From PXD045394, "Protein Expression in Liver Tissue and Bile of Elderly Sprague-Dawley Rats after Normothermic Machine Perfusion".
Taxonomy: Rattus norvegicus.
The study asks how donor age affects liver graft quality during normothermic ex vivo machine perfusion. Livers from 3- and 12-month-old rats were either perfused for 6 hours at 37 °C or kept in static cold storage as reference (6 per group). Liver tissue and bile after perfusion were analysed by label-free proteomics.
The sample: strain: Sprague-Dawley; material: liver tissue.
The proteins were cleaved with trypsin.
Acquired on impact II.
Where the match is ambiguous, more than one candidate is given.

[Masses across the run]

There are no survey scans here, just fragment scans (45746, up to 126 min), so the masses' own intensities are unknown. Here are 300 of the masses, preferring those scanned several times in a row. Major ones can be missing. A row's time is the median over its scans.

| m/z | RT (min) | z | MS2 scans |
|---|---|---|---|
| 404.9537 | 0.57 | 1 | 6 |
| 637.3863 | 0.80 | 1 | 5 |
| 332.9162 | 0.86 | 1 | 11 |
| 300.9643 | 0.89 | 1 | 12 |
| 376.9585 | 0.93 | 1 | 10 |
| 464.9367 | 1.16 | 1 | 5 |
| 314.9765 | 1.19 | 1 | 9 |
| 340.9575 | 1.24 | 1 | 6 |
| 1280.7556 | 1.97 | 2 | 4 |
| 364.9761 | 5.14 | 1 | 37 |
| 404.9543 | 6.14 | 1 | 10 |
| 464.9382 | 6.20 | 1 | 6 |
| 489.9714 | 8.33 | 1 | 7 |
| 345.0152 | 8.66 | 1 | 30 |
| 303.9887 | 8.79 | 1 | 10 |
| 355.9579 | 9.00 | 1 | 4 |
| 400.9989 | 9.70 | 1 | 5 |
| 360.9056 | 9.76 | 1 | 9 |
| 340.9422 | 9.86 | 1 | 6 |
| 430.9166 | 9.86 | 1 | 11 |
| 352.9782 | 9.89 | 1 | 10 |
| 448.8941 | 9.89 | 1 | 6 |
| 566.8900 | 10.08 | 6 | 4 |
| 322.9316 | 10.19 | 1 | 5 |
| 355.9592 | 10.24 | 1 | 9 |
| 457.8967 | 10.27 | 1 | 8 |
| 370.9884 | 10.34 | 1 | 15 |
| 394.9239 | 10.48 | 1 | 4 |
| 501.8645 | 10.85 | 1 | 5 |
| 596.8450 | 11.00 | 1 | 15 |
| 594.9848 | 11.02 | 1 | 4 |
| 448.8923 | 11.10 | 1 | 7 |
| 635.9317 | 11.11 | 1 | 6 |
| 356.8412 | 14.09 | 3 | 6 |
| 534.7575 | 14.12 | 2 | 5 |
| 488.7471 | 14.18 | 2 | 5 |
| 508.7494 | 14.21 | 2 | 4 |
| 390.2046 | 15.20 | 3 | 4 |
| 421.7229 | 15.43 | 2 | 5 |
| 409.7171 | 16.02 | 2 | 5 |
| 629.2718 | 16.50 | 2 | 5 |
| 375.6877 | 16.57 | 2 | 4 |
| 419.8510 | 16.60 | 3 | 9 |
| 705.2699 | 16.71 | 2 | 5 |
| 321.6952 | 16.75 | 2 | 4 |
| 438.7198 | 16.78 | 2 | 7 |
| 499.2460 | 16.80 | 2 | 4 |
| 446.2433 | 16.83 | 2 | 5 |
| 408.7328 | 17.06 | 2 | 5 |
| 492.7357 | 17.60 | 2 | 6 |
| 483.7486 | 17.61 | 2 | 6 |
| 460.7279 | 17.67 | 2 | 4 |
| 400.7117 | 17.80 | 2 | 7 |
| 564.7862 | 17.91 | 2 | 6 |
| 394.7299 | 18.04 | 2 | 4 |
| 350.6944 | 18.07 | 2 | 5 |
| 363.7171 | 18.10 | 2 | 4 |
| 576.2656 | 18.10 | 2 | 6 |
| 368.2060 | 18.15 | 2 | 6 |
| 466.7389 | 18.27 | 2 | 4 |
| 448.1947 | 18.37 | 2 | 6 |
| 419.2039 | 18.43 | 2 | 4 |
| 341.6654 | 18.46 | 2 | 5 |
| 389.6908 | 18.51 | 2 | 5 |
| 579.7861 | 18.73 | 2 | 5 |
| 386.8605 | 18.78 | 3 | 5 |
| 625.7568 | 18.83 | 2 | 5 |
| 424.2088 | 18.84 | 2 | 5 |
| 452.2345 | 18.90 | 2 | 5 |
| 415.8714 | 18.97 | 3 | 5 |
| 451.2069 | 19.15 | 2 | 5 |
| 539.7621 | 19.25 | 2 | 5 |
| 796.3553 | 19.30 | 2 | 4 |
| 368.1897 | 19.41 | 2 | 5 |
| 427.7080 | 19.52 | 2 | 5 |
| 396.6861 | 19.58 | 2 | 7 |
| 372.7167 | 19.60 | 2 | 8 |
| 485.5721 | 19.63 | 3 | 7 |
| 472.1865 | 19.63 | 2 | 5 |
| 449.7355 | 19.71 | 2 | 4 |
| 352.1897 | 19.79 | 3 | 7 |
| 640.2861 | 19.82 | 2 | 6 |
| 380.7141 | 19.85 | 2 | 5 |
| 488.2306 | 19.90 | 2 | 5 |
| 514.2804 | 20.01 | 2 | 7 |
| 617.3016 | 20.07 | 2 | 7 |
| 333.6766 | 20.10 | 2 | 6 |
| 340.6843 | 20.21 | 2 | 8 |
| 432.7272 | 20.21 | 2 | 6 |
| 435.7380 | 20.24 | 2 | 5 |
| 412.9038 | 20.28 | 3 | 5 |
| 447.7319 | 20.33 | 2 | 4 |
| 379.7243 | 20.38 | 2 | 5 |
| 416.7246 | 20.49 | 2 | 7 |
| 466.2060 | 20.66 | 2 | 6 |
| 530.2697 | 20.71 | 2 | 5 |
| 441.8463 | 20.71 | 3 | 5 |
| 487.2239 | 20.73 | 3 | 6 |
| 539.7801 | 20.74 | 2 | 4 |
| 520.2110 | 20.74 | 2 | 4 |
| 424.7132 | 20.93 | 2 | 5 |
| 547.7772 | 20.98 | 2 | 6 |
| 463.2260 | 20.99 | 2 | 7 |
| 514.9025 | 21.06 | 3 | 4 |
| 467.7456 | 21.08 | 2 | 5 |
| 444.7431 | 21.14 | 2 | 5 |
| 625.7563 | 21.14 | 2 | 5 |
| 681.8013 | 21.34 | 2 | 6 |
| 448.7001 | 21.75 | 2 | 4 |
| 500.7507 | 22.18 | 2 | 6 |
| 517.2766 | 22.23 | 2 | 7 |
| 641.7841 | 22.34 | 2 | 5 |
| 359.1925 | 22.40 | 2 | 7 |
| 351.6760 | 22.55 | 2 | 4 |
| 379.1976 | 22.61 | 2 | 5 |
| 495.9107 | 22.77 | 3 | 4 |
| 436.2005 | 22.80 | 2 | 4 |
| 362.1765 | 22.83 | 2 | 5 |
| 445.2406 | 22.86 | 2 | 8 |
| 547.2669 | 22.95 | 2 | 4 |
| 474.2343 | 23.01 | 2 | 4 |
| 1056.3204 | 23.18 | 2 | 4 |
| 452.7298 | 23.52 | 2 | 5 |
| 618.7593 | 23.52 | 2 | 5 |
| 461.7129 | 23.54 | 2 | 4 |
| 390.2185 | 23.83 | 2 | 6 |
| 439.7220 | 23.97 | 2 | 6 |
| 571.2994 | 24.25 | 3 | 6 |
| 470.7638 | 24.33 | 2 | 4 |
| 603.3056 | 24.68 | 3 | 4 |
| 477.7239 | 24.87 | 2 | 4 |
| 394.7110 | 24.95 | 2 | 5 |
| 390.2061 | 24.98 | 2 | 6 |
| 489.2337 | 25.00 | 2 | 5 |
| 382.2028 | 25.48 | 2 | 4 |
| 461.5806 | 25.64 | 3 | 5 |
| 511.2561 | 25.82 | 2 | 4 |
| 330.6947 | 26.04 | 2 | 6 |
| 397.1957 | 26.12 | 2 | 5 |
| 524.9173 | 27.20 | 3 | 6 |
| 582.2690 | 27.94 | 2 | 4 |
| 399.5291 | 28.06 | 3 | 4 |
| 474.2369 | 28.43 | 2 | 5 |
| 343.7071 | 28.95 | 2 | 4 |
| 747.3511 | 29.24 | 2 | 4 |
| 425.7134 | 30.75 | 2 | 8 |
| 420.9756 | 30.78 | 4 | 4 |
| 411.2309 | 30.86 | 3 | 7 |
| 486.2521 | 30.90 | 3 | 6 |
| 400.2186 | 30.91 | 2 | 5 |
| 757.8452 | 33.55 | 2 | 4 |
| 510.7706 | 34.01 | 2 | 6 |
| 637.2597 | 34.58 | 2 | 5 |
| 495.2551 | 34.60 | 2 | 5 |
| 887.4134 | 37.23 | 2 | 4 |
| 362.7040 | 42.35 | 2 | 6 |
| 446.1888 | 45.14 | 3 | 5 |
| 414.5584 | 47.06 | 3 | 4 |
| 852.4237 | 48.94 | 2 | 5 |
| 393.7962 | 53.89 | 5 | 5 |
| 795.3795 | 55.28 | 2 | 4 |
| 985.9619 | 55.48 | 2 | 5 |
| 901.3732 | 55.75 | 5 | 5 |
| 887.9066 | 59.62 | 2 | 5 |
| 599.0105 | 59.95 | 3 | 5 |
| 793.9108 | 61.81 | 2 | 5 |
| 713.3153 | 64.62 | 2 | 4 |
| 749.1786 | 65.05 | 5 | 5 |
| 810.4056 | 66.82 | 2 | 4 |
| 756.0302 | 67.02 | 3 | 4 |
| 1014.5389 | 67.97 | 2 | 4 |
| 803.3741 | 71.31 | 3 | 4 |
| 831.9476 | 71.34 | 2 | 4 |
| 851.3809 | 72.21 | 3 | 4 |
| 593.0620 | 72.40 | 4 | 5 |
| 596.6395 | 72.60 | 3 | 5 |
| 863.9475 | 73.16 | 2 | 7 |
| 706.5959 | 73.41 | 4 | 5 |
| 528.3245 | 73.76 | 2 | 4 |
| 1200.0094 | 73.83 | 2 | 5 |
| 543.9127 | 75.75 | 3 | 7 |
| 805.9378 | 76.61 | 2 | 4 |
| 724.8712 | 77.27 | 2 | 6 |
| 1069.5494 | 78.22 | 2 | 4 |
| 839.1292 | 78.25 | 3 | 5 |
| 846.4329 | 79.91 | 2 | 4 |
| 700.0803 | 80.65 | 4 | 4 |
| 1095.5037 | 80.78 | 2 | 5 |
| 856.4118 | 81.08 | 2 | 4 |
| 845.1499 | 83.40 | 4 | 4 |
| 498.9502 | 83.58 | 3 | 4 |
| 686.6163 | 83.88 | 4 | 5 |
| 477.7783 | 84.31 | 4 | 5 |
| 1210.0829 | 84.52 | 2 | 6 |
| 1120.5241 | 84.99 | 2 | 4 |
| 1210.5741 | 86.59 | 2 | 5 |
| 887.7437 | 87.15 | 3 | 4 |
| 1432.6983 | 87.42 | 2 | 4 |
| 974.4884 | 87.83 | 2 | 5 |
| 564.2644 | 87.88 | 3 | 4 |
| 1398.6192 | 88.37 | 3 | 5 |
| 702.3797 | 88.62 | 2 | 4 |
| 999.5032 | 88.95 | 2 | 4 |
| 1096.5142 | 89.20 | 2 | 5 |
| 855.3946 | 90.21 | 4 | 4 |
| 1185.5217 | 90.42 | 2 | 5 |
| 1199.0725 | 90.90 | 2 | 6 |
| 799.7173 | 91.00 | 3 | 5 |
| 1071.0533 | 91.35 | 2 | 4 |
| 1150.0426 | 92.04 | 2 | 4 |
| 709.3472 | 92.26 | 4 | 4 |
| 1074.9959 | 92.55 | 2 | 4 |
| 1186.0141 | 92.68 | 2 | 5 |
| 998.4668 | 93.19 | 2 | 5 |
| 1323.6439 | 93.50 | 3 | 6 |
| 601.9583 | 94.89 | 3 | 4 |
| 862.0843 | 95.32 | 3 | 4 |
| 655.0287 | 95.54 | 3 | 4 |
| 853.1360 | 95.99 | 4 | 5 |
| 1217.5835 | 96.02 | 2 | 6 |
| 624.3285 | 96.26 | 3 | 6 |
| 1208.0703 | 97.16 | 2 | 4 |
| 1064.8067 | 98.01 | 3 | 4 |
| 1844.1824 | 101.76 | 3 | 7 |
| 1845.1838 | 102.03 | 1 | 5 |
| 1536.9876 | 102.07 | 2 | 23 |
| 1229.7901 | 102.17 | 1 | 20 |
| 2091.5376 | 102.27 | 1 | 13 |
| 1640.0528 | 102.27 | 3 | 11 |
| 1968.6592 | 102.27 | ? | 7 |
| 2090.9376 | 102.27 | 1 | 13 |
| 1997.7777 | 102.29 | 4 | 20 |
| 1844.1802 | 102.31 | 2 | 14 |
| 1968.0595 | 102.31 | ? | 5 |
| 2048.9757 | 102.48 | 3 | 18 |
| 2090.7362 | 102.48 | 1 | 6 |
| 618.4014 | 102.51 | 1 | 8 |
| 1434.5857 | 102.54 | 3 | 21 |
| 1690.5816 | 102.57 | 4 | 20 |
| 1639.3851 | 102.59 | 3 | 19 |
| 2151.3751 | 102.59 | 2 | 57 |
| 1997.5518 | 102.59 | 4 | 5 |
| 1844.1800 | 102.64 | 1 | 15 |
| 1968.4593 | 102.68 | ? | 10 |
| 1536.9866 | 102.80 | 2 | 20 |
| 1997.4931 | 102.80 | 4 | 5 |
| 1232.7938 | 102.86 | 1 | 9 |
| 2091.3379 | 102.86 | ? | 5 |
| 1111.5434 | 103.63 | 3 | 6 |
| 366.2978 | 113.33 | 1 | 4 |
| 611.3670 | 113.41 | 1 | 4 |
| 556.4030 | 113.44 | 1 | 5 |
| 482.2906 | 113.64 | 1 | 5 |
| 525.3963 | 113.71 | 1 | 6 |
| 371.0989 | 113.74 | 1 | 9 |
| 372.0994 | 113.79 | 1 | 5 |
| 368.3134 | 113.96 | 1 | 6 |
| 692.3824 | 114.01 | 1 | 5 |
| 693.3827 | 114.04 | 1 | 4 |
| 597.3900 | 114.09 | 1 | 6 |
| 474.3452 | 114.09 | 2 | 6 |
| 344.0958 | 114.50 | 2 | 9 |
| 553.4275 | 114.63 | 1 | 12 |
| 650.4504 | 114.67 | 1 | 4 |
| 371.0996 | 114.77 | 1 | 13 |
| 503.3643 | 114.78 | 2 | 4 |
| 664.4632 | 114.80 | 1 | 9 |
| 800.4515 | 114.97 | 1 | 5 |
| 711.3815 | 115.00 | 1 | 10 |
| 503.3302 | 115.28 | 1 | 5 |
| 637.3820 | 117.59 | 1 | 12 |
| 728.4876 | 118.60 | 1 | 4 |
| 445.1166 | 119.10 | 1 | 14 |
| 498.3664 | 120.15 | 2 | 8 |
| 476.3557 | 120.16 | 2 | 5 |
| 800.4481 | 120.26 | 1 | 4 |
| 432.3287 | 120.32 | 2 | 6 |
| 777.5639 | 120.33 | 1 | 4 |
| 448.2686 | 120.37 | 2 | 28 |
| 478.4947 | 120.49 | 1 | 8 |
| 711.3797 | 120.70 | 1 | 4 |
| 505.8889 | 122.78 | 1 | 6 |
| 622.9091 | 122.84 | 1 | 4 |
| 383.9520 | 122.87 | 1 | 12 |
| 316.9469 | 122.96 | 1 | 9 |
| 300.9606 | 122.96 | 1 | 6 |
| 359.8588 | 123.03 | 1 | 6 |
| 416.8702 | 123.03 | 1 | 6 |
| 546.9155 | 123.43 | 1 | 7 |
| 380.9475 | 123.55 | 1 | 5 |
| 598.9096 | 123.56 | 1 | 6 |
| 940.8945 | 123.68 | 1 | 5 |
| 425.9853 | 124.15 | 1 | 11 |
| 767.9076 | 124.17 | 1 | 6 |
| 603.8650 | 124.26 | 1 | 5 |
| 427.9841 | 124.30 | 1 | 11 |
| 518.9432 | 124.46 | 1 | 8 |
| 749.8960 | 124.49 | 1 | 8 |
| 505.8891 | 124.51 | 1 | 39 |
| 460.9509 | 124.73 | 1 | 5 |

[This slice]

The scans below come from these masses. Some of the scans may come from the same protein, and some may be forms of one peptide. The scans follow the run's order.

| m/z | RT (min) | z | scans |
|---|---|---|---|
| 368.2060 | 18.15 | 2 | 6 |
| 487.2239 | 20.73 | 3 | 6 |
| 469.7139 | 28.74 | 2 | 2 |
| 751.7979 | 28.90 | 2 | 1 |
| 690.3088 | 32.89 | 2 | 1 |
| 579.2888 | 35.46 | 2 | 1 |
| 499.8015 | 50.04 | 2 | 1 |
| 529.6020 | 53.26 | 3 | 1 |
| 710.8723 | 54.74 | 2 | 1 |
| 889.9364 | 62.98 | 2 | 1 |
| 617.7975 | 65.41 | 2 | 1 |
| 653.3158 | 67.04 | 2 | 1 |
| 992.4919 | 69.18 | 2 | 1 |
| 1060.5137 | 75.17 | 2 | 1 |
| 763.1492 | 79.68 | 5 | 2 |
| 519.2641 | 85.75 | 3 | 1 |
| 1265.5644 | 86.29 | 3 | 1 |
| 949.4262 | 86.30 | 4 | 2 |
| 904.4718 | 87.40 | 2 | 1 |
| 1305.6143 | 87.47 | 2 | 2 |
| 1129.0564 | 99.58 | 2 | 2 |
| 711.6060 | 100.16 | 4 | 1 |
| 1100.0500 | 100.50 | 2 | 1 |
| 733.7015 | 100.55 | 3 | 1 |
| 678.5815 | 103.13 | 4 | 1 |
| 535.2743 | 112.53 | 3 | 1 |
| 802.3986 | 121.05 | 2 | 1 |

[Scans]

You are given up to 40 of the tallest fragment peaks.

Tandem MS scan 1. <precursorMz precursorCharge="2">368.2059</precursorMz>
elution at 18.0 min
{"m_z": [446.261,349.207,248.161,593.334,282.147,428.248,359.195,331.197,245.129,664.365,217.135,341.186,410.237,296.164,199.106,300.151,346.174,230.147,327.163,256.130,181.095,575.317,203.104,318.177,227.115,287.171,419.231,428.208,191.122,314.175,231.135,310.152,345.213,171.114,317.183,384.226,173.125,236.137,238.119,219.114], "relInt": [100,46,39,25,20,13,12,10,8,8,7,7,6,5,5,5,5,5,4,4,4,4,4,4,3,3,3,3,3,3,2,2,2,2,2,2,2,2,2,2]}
Identified fragments:
248.16: y2+ +TK
349.21: y3+ +T
446.26: y4+ +P
593.33: y5+ +F
664.37: y6+ +A
230.15: y2-H2O+
231.14: y2-NH3+
331.20: y3-H2O+
428.25: y4-H2O+
575.32: y5-H2O+
359.20: p-H2O++
171.11: internal PT-CO
199.11: internal PT
203.10: internal TT
217.14: internal FP-CO
219.11: internal AF
245.13: internal FP
346.17: internal FPT
Ranked matches:
1. AAFPTTK: 99%
From: Hemoglobin subunit alpha-1/2 (Hba1, P01946) (or a close relative)

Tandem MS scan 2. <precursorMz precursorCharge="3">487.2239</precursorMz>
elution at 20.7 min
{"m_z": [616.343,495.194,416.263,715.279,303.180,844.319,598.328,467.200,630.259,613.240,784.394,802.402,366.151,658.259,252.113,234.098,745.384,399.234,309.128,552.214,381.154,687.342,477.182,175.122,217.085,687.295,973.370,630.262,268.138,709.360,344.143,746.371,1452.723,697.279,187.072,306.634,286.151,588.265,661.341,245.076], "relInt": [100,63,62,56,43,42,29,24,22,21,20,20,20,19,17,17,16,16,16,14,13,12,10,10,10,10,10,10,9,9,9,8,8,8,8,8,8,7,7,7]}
Identified fragments:
175.12: y1+ +R
303.18: y2+ +Q
416.26: y3+ +L
616.34: y5+ +EA
745.38: y6+ +E
802.40: y7+ +G
252.11: b3+ +GGH
309.13: b4+ +G
366.15: b5+ +G
495.19: b6+ +E
658.26: b7+ +Y
715.28: b8+ +G
844.32: b9+ +E
973.37: b10+ +E
286.15: y2-NH3+
399.23: y3-NH3+
598.33: y5-H2O+
784.39: y7-H2O+
234.10: b3-H2O+
477.18: b6-H2O+
697.28: b8-H2O+
467.20: a6+
630.26: a7+
187.07: internal GE
381.15: internal HGGE
Ranked matches:
1. GGHGGEYGEEALQR: 99%
From: Hemoglobin subunit alpha-1/2 (Hba1, P01946) (or a close relative)

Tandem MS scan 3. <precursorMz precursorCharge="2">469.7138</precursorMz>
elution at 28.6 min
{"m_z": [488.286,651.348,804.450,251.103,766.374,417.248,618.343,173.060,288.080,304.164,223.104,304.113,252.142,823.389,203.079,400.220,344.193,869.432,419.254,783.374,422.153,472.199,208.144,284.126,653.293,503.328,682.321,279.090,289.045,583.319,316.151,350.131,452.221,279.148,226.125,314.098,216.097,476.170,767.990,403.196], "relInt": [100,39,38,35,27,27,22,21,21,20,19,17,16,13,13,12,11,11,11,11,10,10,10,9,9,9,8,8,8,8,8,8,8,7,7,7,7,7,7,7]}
Identified fragments:
304.16: y2+ +ER
417.25: y3+ +L
488.29: y4+ +A
651.35: y5+ +Y
766.37: y6+ +D
823.39: y7+ +G
288.08: b3+ +N(+0.98)GD
400.22: y3-NH3+
403.20: y7-H2O++
Ranked matches:
1. N(+0.98)GDYALER: 99%
From: Sarcosine dehydrogenase, mitochondrial (Sardh, Q64380)

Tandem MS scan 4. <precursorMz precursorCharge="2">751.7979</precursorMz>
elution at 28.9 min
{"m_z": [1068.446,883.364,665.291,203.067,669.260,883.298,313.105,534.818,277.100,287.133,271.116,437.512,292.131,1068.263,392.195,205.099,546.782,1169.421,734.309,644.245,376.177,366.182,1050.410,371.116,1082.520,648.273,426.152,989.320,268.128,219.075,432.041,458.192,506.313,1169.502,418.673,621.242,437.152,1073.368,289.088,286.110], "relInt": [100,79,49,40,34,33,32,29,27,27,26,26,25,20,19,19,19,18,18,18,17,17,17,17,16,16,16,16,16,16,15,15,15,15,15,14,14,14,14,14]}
Identified fragments:
392.20: y3+ +NMK
665.29: y6+ +GES
883.36: y8+ +MS
1068.45: y10+ +GQ
1169.50: y11+ +T
203.07: b2+ +DS
648.27: y6-NH3+
734.31: y7-H2O+
287.13: internal TGQ
Ranked matches:
1. DSMTGQMSGESNMK: 90%
From: Apolipoprotein B-100 (Apob, Q7TMA5)

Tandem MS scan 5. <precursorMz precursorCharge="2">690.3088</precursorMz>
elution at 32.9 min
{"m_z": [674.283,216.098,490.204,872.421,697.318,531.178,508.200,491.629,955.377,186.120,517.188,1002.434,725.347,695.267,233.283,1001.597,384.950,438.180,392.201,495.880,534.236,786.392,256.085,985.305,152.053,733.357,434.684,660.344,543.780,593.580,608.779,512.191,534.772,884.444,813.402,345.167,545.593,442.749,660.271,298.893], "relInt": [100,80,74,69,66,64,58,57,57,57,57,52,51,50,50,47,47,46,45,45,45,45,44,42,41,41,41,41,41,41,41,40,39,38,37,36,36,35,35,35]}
Identified fragments:
725.35: y6+
872.42: y7+ +F
608.78: y10++ +SQE
508.20: b4+
Ranked matches:
1. YSQEFEAYNTK: 35%
From: Apolipoprotein B-100 (Apob, Q7TMA5), if the peptide is right

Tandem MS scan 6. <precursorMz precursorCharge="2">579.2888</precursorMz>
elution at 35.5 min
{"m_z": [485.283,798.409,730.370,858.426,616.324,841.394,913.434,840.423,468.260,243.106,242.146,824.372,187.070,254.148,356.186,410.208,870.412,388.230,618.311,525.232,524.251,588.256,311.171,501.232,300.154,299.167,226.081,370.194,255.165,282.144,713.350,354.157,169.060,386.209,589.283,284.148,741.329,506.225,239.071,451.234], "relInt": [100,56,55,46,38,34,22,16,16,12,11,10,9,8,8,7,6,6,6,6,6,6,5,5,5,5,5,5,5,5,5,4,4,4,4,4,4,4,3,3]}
Identified fragments:
388.23: y3+ +NVR
485.28: y4+ +P
616.32: y5+ +M
730.37: y6+ +N
858.43: y7+ +Q
187.07: b2+ +EG
300.15: b3+ +I
468.26: y4-NH3+
841.39: y7-NH3+
169.06: b2-H2O+
282.14: b3-H2O+
410.21: b4-H2O+
524.25: b5-H2O+
525.23: b5-NH3+
311.17: internal PNV
Ranked matches:
1. EGIQNMPNVR: 99%
From: Sarcosine dehydrogenase, mitochondrial (Sardh, Q64380)

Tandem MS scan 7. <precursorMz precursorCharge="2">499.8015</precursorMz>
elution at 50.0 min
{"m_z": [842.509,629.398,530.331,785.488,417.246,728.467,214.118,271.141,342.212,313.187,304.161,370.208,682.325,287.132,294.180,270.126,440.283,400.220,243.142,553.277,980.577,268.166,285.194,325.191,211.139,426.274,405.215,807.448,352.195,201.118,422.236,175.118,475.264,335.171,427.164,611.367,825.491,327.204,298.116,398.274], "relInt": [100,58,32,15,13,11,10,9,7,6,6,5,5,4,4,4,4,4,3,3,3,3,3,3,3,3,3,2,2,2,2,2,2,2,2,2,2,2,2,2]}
Identified fragments:
175.12: y1+ +R
304.16: y2+ +E
417.25: y3+ +L
530.33: y4+ +L
629.40: y5+ +V
728.47: y6+ +V
785.49: y7+ +G
842.51: y8+ +G
214.12: b3+ +GVG
271.14: b4+ +G
370.21: b5+ +V
287.13: y2-NH3+
400.22: y3-NH3+
825.49: y8-NH3+
352.20: b5-H2O+
342.21: a5+
313.19: internal VGGV
Ranked matches:
1. GVGGVVLLER: 99%
From: Sarcosine dehydrogenase, mitochondrial (Sardh, Q64380)

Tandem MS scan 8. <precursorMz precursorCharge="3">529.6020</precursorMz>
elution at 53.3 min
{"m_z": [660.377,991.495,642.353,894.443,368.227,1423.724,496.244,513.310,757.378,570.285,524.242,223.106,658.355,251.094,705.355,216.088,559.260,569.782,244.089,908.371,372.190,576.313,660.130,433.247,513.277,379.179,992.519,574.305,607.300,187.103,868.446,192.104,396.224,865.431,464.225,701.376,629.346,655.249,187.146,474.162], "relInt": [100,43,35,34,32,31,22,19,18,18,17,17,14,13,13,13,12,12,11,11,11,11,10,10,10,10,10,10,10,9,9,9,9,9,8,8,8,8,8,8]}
Identified fragments:
513.31: y5+
642.35: y6+ +E
757.38: y7+ +D
894.44: y8+ +H
991.50: y9+ +P
496.24: y9++
569.78: y10++ +F
1423.72: y13+ +SVV
223.11: a2+
Ranked matches:
1. YSVVFPHDEPLAGR: 99%
From: Sarcosine dehydrogenase, mitochondrial (Sardh, Q64380)

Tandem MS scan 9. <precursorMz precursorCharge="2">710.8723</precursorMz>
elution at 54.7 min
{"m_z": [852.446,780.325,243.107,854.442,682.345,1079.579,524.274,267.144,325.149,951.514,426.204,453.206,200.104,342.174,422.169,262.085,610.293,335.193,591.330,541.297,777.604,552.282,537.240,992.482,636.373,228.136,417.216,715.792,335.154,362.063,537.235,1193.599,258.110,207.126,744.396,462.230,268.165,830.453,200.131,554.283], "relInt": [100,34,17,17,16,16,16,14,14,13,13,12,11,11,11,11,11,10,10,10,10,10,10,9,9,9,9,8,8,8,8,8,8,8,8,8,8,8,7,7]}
Identified fragments:
335.19: y3+ +STK
682.35: y6+ +AFE
852.45: y8+ +GL
951.51: y9+ +V
1079.58: y10+ +Q
1193.60: y11+ +N
228.14: b3+ +GGI
342.17: b4+ +N
325.15: b4-NH3+
453.21: b5-NH3+
552.28: b6-NH3+
243.11: internal NQ
Ranked matches:
1. GGINQVGLAFESTK: 90%
From: Apolipoprotein B-100 (Apob, Q7TMA5)

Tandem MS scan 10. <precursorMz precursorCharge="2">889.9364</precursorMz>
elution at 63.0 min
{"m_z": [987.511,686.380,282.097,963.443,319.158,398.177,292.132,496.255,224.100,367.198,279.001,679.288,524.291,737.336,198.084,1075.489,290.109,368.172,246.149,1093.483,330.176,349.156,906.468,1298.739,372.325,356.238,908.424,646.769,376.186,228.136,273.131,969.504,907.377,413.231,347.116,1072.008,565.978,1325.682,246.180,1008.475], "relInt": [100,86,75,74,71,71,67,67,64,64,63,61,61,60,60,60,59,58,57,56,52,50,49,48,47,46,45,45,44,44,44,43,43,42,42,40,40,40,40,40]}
Identified fragments:
246.18: y2+ +VK
686.38: y7+
987.51: y10+ +DVS
679.29: b5+
907.38: b7+ +ID
1093.48: b9+ +VS
969.50: y10-H2O+
290.11: b2-H2O+
1075.49: b9-H2O+
Ranked matches:
1. (+43.01)-TYFSHIDVSPGSAQVK: 40%
From: Hemoglobin subunit alpha-1/2 (Hba1, P01946) (or a close relative), if the peptide is right

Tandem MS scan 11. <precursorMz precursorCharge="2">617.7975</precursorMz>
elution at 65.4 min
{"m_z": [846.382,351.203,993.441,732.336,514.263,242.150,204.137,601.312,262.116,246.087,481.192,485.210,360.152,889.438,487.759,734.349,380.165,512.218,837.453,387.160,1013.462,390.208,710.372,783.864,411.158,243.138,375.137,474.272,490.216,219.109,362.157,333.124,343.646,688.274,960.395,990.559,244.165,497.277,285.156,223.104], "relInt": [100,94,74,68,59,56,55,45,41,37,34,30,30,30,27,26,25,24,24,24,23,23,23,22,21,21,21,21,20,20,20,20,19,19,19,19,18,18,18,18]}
Identified fragments:
204.14: y2+ +GK
351.20: y3+ +F
514.26: y4+ +Y
732.34: y6+ +MS
846.38: y7+ +N
993.44: y8+ +F
242.15: b3+ +AAV
1013.46: b9-H2O+
262.12: internal FN
333.12: internal NMS
Ranked matches:
1. AAVFNMSYFGK: 99%
From: Sarcosine dehydrogenase, mitochondrial (Sardh, Q64380)

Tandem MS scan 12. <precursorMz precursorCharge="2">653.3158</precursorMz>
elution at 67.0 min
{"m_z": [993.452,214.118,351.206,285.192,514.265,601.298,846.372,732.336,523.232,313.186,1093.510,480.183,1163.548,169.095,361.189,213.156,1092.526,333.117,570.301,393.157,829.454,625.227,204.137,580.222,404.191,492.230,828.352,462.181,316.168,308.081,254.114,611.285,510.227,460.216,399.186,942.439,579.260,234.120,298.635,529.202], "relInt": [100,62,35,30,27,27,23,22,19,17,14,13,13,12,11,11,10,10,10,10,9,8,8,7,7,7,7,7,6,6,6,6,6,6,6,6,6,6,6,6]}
Against scan 11, this peptide measures about 71.04 Da heavier. Recurring here: scan 11's y2+, y3+, y4+, y6+, y7+ and y8+. Moved by the same mass: scan 11's b3+ to 313.19 (b4+ here).
Identified fragments:
204.14: y2+ +GK
351.21: y3+ +F
514.27: y4+ +Y
601.30: y5+ +S
732.34: y6+ +M
846.37: y7+ +N
993.45: y8+ +F
1092.53: y9+ +V
1163.55: y10+ +A
214.12: b3+ +AAA
313.19: b4+ +V
285.19: a4+
361.19: internal VFN
393.16: internal FNM
492.23: internal VFNM
Ranked matches:
1. AAAVFNMSYFGK: 99%
From: Sarcosine dehydrogenase, mitochondrial (Sardh, Q64380)

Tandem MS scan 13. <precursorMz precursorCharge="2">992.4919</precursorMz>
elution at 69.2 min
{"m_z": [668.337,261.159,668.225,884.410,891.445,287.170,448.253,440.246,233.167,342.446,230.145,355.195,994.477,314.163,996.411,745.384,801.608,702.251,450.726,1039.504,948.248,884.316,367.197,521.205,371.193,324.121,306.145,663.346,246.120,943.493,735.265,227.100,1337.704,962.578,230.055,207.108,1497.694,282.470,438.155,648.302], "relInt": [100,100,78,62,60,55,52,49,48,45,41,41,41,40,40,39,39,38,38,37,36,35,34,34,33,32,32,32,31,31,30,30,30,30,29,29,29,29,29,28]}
Identified fragments:
668.34: y6+
884.41: y8+ +SE
261.16: b2+ +FL
745.38: b7+
994.48: y9-H2O+
233.17: a2+
Ranked matches:
1. FLVQAEGVQQSEATAMFK: 60%
From: Apolipoprotein B-100 (Apob, Q7TMA5), if the peptide is right

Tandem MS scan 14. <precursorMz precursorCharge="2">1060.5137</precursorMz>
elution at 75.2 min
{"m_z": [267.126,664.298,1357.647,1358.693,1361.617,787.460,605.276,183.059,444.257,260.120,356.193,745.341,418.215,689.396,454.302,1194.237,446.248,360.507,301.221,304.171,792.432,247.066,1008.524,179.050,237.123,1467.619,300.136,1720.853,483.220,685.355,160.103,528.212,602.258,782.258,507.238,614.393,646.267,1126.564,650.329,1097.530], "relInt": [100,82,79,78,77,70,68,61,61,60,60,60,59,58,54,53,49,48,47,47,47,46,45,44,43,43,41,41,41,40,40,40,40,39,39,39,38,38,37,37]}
Identified fragments:
689.40: y7+
1720.85: y16+
664.30: b7+
483.22: b6-H2O+
745.34: b8-H2O+
Ranked matches:
1. DGGGLTYVYPGTSYVTLGGSR: 60%
From: D-aspartate oxidase (Ddo, D3ZDM7), if the peptide is right

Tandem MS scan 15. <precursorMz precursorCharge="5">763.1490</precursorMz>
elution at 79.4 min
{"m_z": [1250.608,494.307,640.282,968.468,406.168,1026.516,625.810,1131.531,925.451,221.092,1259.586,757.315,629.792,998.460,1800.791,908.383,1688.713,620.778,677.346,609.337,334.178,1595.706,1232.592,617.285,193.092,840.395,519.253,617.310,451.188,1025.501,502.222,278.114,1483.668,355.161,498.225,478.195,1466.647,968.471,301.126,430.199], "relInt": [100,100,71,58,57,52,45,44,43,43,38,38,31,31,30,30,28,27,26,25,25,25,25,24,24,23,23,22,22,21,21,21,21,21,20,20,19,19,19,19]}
Identified fragments:
677.35: y6+
968.47: y9+ +GAY
1131.53: y10+ +Y
1800.79: y15+
629.79: b10++
1483.67: b12+ +PQ
1259.59: b21++
640.28: b5-NH3+
620.78: b10-H2O++
1466.65: b12-NH3+
1595.71: b13-NH3+
355.16: internal PQE
Ranked matches:
1. QGWERPGWFNPQETAQVLDYDYYGAYGHQAHK: 90%
From: Sarcosine dehydrogenase, mitochondrial (Sardh, Q64380)

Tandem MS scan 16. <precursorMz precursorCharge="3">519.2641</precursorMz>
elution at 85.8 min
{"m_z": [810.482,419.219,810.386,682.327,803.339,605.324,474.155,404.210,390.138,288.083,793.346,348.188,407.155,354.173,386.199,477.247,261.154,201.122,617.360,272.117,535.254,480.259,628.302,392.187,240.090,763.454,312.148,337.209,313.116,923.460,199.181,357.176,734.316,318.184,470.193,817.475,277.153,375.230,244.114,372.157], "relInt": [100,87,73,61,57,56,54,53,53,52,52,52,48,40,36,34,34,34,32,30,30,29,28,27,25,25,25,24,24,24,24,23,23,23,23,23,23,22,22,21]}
Identified fragments:
404.21: y3+ +EQK
535.25: y4+ +M
682.33: y5+ +F
810.39: y6+ +Q
923.46: y7+ +L
277.15: b2+ +LY
392.19: b3+ +D
386.20: y3-H2O+
793.35: y6-NH3+
357.18: internal DQL
407.16: internal YDQ
Ranked matches:
1. LYDQLLQFMEQK: 99%
From: Acyl-CoA dehydrogenase family, member 10 (Acad10, A0ABZ3NNP8)

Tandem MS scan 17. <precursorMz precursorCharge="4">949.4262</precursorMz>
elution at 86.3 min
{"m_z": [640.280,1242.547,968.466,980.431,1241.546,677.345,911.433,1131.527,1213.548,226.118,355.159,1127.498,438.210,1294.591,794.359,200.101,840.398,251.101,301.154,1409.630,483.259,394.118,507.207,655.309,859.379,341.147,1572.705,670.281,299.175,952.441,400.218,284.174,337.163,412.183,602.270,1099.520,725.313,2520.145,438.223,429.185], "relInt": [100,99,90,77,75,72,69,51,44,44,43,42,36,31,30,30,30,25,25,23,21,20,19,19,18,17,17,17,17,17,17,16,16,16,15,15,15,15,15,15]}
Against scan 15, the neutral mass is about 17.03 Da lighter. The peaks in common include that scan's y6+, y9+ and y10+.
Identified fragments:
284.17: y2+ +HK
483.26: y4+ +QA
677.35: y6+ +GH
840.40: y7+ +Y
911.43: y8+ +A
968.47: y9+ +G
1131.53: y10+ +Y
1294.59: y11+ +Y
1409.63: y12+ +D
1572.71: y13+ +Y
640.28: b5+
794.36: b7+ +PG
980.43: b8+ +W
1127.50: b9+ +F
1241.55: b10+ +N
725.31: b12-NH3++
1242.55: b21-NH3++
952.44: a8+
1213.55: a10+
200.10: internal AQ
226.12: internal PQ
337.16: internal HQA
355.16: internal PQE
400.22: internal TAQV
429.19: internal AYGH
507.21: internal LDYD
602.27: internal PGWFN
Ranked matches:
1. (-17.03)-QGWERPGWFNPQETAQVLDYDYYGAYGHQAHK: 90%
From: Sarcosine dehydrogenase, mitochondrial (Sardh, Q64380)

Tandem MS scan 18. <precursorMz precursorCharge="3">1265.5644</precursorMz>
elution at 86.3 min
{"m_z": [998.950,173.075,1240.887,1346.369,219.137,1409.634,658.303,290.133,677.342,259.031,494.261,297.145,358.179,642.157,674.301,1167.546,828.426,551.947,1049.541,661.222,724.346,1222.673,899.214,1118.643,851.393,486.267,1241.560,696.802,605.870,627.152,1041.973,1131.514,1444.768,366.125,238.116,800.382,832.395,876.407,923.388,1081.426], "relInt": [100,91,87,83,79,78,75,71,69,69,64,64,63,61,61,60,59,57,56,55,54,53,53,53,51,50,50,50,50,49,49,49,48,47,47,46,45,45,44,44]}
Same neutral mass as scan 17, at another charge and at about the same time. Recurring here: scan 17's b10+, y6+, y10+ and y12+.
Identified fragments:
677.34: y6+
1131.51: y10+
1409.63: y12+ +DY
1241.56: b10+
696.80: y12-NH3++
Ranked matches:
1. (-17.03)-QGWERPGWFNPQETAQVLDYDYYGAYGHQAHK: 60%
From: Sarcosine dehydrogenase, mitochondrial (Sardh, Q64380), if the peptide is right

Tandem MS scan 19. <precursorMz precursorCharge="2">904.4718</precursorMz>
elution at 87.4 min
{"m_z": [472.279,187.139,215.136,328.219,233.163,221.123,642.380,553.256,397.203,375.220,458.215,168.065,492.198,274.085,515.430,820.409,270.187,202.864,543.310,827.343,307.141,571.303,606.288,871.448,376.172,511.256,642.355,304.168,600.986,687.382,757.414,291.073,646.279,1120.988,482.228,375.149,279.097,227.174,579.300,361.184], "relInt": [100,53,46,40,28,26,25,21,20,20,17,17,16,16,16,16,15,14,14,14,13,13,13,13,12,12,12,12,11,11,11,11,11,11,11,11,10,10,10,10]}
Identified fragments:
375.22: y3+ +VEK
472.28: y4+ +P
543.31: y5+ +A
642.38: y6+ +V
757.41: y7+ +D
871.45: y8+ +N
215.14: b2+ +TI
328.22: b3+ +L
820.41: b7-H2O+
361.18: internal FVN
397.20: internal APVE
Ranked matches:
1. TILFDTFVNDVAPVEK: 99%
From: Apolipoprotein B-100 (Apob, Q7TMA5)

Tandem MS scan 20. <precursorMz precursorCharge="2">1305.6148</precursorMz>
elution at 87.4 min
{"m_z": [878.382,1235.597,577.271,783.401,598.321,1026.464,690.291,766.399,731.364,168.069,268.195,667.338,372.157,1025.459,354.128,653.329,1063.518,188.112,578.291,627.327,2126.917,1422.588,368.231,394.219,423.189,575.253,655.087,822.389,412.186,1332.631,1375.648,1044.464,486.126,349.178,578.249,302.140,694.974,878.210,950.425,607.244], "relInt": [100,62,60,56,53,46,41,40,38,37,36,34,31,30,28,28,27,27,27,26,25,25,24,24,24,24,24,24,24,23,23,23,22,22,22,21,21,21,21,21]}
Identified fragments:
349.18: y3+ +SDK
878.38: y7+
1025.46: y8+ +F
1235.60: y10+ +PI
1063.52: y19++
598.32: b6+
1375.65: b14+
1332.63: y11-NH3+
667.34: b7-H2O+
766.40: b8-H2O+
412.19: internal EANP
Ranked matches:
1. LQGDALSVGGYEANPIFWDEVSDK: 90%
From: Sarcosine dehydrogenase, mitochondrial (Sardh, Q64380)

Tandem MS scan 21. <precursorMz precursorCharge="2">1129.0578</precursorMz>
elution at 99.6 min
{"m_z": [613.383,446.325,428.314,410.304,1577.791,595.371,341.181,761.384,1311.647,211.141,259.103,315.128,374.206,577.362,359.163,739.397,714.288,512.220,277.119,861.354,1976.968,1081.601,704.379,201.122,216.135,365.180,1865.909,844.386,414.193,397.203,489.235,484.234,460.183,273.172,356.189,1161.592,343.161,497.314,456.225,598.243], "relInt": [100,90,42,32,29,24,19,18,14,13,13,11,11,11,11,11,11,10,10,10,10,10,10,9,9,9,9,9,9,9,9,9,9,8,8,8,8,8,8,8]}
Identified fragments:
1081.60: y9+
1311.65: y11+ +DD
489.24: b4+
201.12: a2+
Ranked matches:
1. DLYPLMNVDDLYGTLYVPR: 60%
From: Sarcosine dehydrogenase, mitochondrial (Sardh, Q64380), if the peptide is right

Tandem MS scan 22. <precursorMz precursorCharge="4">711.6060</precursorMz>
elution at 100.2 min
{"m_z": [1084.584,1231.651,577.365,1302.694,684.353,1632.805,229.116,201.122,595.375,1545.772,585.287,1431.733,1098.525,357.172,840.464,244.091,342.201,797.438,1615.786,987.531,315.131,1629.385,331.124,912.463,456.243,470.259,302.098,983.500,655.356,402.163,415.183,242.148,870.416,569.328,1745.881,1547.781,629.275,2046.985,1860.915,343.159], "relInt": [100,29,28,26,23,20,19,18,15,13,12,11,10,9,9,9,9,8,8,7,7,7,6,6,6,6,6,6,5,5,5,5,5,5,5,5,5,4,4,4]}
Identified fragments:
840.46: y7+
987.53: y8+ +F
1084.58: y9+ +P
1231.65: y10+ +F
1302.69: y11+ +A
1431.73: y12+ +E
1545.77: y13+ +N
1632.81: y14+ +S
1745.88: y15+ +L
1860.92: y16+ +D
2046.99: y18+ +DA
229.12: b2+ +DI
342.20: b3+ +L
470.26: b4+ +Q
585.29: b5+ +D
684.35: b6+ +V
797.44: b7+ +L
912.46: b8+ +D
983.50: b9+ +A
1098.53: b10+ +D
1615.79: y14-NH3+
201.12: a2+
242.15: internal LQ
244.09: internal QD
302.10: internal DAD
315.13: internal NEA
331.12: internal SNE
343.16: internal QDV
357.17: internal LQD
402.16: internal SNEA
415.18: internal LDAD
456.24: internal LQDV
Ranked matches:
1. DILQDVLDADLSNEAFPFSTHQLVR: 99%
From: Sarcosine dehydrogenase, mitochondrial (Sardh, Q64380)

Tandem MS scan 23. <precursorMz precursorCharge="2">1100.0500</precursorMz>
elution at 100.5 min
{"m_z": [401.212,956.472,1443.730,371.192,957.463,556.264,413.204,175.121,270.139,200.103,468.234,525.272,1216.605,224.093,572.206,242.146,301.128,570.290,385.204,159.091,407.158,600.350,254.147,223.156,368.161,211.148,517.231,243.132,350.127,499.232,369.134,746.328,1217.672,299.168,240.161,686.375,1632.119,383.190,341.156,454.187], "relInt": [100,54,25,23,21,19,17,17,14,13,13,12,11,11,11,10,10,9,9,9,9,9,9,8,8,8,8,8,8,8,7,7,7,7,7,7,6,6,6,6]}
Identified fragments:
175.12: y1+ +R
401.21: y3+ +PE
746.33: y6+ +ETD
956.47: y8+ +PL
1216.61: y10+ +FL
1443.73: y12+ +NL
200.10: b2+ +AQ
570.29: b6+
243.13: internal LE
301.13: internal WN
371.19: internal AEGL
556.26: internal PLETD
159.09: Imm-W
Ranked matches:
1. AQAEGLWNLFLPLETDPER: 90%
From: Acyl-CoA dehydrogenase family, member 10 (Acad10, A0ABZ3NNP8)

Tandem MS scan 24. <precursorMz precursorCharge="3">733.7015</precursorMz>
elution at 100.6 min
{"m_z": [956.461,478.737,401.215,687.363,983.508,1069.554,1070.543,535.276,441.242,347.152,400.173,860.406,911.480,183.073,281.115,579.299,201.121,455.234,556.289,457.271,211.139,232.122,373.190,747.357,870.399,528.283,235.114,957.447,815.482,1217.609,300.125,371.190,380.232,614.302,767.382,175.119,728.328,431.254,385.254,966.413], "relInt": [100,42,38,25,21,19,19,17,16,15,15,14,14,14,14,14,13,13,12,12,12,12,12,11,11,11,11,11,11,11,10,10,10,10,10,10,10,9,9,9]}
The same neutral mass as scan 23, in a different charge state and at about the same time. The peaks in common include that scan's y1+, y3+ and y8+.
Identified fragments:
175.12: y1+ +R
401.22: y3+ +PE
956.46: y8+
478.74: y8++
1069.55: y9+ +L
535.28: y9++
870.40: b8+
983.51: b9+ +L
728.33: y6-H2O+
183.07: b2-NH3+
371.19: internal AEGL
Ranked matches:
1. AQAEGLWNLFLPLETDPER: 90%
From: Acyl-CoA dehydrogenase family, member 10 (Acad10, A0ABZ3NNP8)

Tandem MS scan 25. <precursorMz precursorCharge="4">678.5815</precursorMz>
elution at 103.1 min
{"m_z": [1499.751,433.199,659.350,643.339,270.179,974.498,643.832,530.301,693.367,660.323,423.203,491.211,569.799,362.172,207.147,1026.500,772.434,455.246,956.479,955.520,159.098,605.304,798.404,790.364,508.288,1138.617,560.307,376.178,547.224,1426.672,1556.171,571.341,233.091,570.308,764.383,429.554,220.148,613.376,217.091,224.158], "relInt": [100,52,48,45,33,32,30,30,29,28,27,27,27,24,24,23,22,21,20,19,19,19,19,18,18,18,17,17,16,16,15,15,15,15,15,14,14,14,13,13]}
Identified fragments:
530.30: y5+
659.35: y6+ +E
772.43: y7+ +I
455.25: y8++ +H
1138.62: y10+ +TQ
569.80: y10++
643.34: y11++ +F
1499.75: y13+ +DV
423.20: b4+
1026.50: b9+
1426.67: b12+ +WDV
362.17: internal DVF
491.21: internal FDLD
Ranked matches:
1. FAFGLFDLDWDVFTQHIEGAINR: 90%
From: Sarcosine dehydrogenase, mitochondrial (Sardh, Q64380)

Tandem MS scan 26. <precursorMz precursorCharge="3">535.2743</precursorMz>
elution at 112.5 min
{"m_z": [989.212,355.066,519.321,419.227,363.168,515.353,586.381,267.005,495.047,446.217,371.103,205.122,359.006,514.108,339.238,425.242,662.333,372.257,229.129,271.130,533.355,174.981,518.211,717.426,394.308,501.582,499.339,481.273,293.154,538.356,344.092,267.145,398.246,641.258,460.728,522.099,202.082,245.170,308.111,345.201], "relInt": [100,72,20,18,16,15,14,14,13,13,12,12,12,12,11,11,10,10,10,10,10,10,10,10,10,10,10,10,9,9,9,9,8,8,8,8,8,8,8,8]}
Identified fragments:
515.35: y5+
586.38: y6+ +A
717.43: y7+ +M
641.26: b5-H2O+
Ranked matches:
1. EVDWEVEMAVVIGK: 60%
From: Oxaloacetate tautomerase Fahd2a, mitochondrial (Fahd2a, B2RYW9), if the peptide is right

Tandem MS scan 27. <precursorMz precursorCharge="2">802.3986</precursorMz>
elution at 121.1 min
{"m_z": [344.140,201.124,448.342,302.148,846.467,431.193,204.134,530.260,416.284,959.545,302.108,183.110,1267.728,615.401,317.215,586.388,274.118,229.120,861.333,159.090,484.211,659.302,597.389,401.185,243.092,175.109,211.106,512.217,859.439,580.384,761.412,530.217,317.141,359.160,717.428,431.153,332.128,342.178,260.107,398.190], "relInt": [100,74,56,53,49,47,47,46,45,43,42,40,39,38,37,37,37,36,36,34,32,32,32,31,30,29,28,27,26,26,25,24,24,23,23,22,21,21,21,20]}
Identified fragments:
204.13: y2+ +GK
317.22: y3+ +I
416.28: y4+ +V
586.39: y6+ +AV
717.43: y7+ +M
846.47: y8+ +E
229.12: b2+ +EV
344.14: b3+ +D
530.22: b4+ +W
211.11: b2-H2O+
512.22: b4-H2O+
201.12: a2+
332.13: internal EMA
431.15: internal DWE
431.19: internal VEMA
159.09: Imm-W
Ranked matches:
1. EVDWEVEMAVVIGK: 99%
From: Oxaloacetate tautomerase Fahd2a, mitochondrial (Fahd2a, B2RYW9)

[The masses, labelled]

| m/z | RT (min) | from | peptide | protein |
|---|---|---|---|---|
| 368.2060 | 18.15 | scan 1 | AAFPTTK | Hba1 (or a close relative) |
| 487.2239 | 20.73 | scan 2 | GGHGGEYGEEALQR | Hba1 (or a close relative) |
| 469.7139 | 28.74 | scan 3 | N(+0.98)GDYALER | Sardh |
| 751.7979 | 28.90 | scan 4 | DSMTGQMSGESNMK | Apob |
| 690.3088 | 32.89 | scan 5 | YSQEFEAYNTK (only a guess) | Apob, if the peptide is right |
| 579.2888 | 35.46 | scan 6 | EGIQNMPNVR | Sardh |
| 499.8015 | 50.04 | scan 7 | GVGGVVLLER | Sardh |
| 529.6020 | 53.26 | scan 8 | YSVVFPHDEPLAGR | Sardh |
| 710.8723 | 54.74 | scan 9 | GGINQVGLAFESTK | Apob |
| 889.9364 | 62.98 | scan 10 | (+43.01)-TYFSHIDVSPGSAQVK (only a guess) | Hba1 (or a close relative), if the peptide is right |
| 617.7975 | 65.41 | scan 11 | AAVFNMSYFGK | Sardh |
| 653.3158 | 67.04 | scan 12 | AAAVFNMSYFGK | Sardh |
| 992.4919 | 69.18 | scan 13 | FLVQAEGVQQSEATAMFK (uncertain) | Apob, if the peptide is right |
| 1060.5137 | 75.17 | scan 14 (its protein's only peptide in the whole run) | DGGGLTYVYPGTSYVTLGGSR (uncertain) | Ddo, if the peptide is right (rests on one peptide) |
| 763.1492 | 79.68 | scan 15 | QGWERPGWFNPQETAQVLDYDYYGAYGHQAHK | Sardh |
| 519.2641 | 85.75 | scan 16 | LYDQLLQFMEQK | Acad10 |
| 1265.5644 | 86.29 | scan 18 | (-17.03)-QGWERPGWFNPQETAQVLDYDYYGAYGHQAHK (uncertain) | Sardh, if the peptide is right |
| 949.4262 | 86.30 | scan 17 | (-17.03)-QGWERPGWFNPQETAQVLDYDYYGAYGHQAHK | Sardh |
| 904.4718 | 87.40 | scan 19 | TILFDTFVNDVAPVEK | Apob |
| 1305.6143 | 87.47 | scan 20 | LQGDALSVGGYEANPIFWDEVSDK | Sardh |
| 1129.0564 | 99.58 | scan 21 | DLYPLMNVDDLYGTLYVPR (uncertain) | Sardh, if the peptide is right |
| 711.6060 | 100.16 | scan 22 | DILQDVLDADLSNEAFPFSTHQLVR | Sardh |
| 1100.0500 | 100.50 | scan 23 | AQAEGLWNLFLPLETDPER | Acad10 |
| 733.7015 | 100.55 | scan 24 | AQAEGLWNLFLPLETDPER | Acad10 |
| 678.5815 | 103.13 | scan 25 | FAFGLFDLDWDVFTQHIEGAINR | Sardh |
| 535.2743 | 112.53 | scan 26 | EVDWEVEMAVVIGK (uncertain) | Fahd2a, if the peptide is right |
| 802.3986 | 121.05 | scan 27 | EVDWEVEMAVVIGK | Fahd2a |

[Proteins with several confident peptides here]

- Scans 1 and 2: 2 peptides of Hemoglobin subunit alpha-1/2 (Hba1, P01946). These scans cover residues 19-32 and 35-41 of its 142 residues. Scan 10 may belong here too.
- Scans 3, 6, 7, 8, 11, 12, 15, 17, 20, 22 and 25: 10 peptides of Sarcosine dehydrogenase, mitochondrial (Sardh, Q64380). These scans cover residues 90-99, 303-312, 322-368, 469-482, 504-535, 568-579, 693-717 and 886-893 of its 919 residues. Scans 18 and 21 may belong here too.
- Scans 4, 9 and 19: 3 peptides of Apolipoprotein B-100 (Apob, Q7TMA5). These scans cover residues 288-301, 530-545 and 1476-1489 of its 4743 residues. Scans 5 and 13 may belong here too.
- Scans 16, 23 and 24: 2 peptides of Acyl-CoA dehydrogenase family, member 10 (Acad10, A0ABZ3NNP8). These scans cover residues 666-677 and 708-726 of its 1100 residues.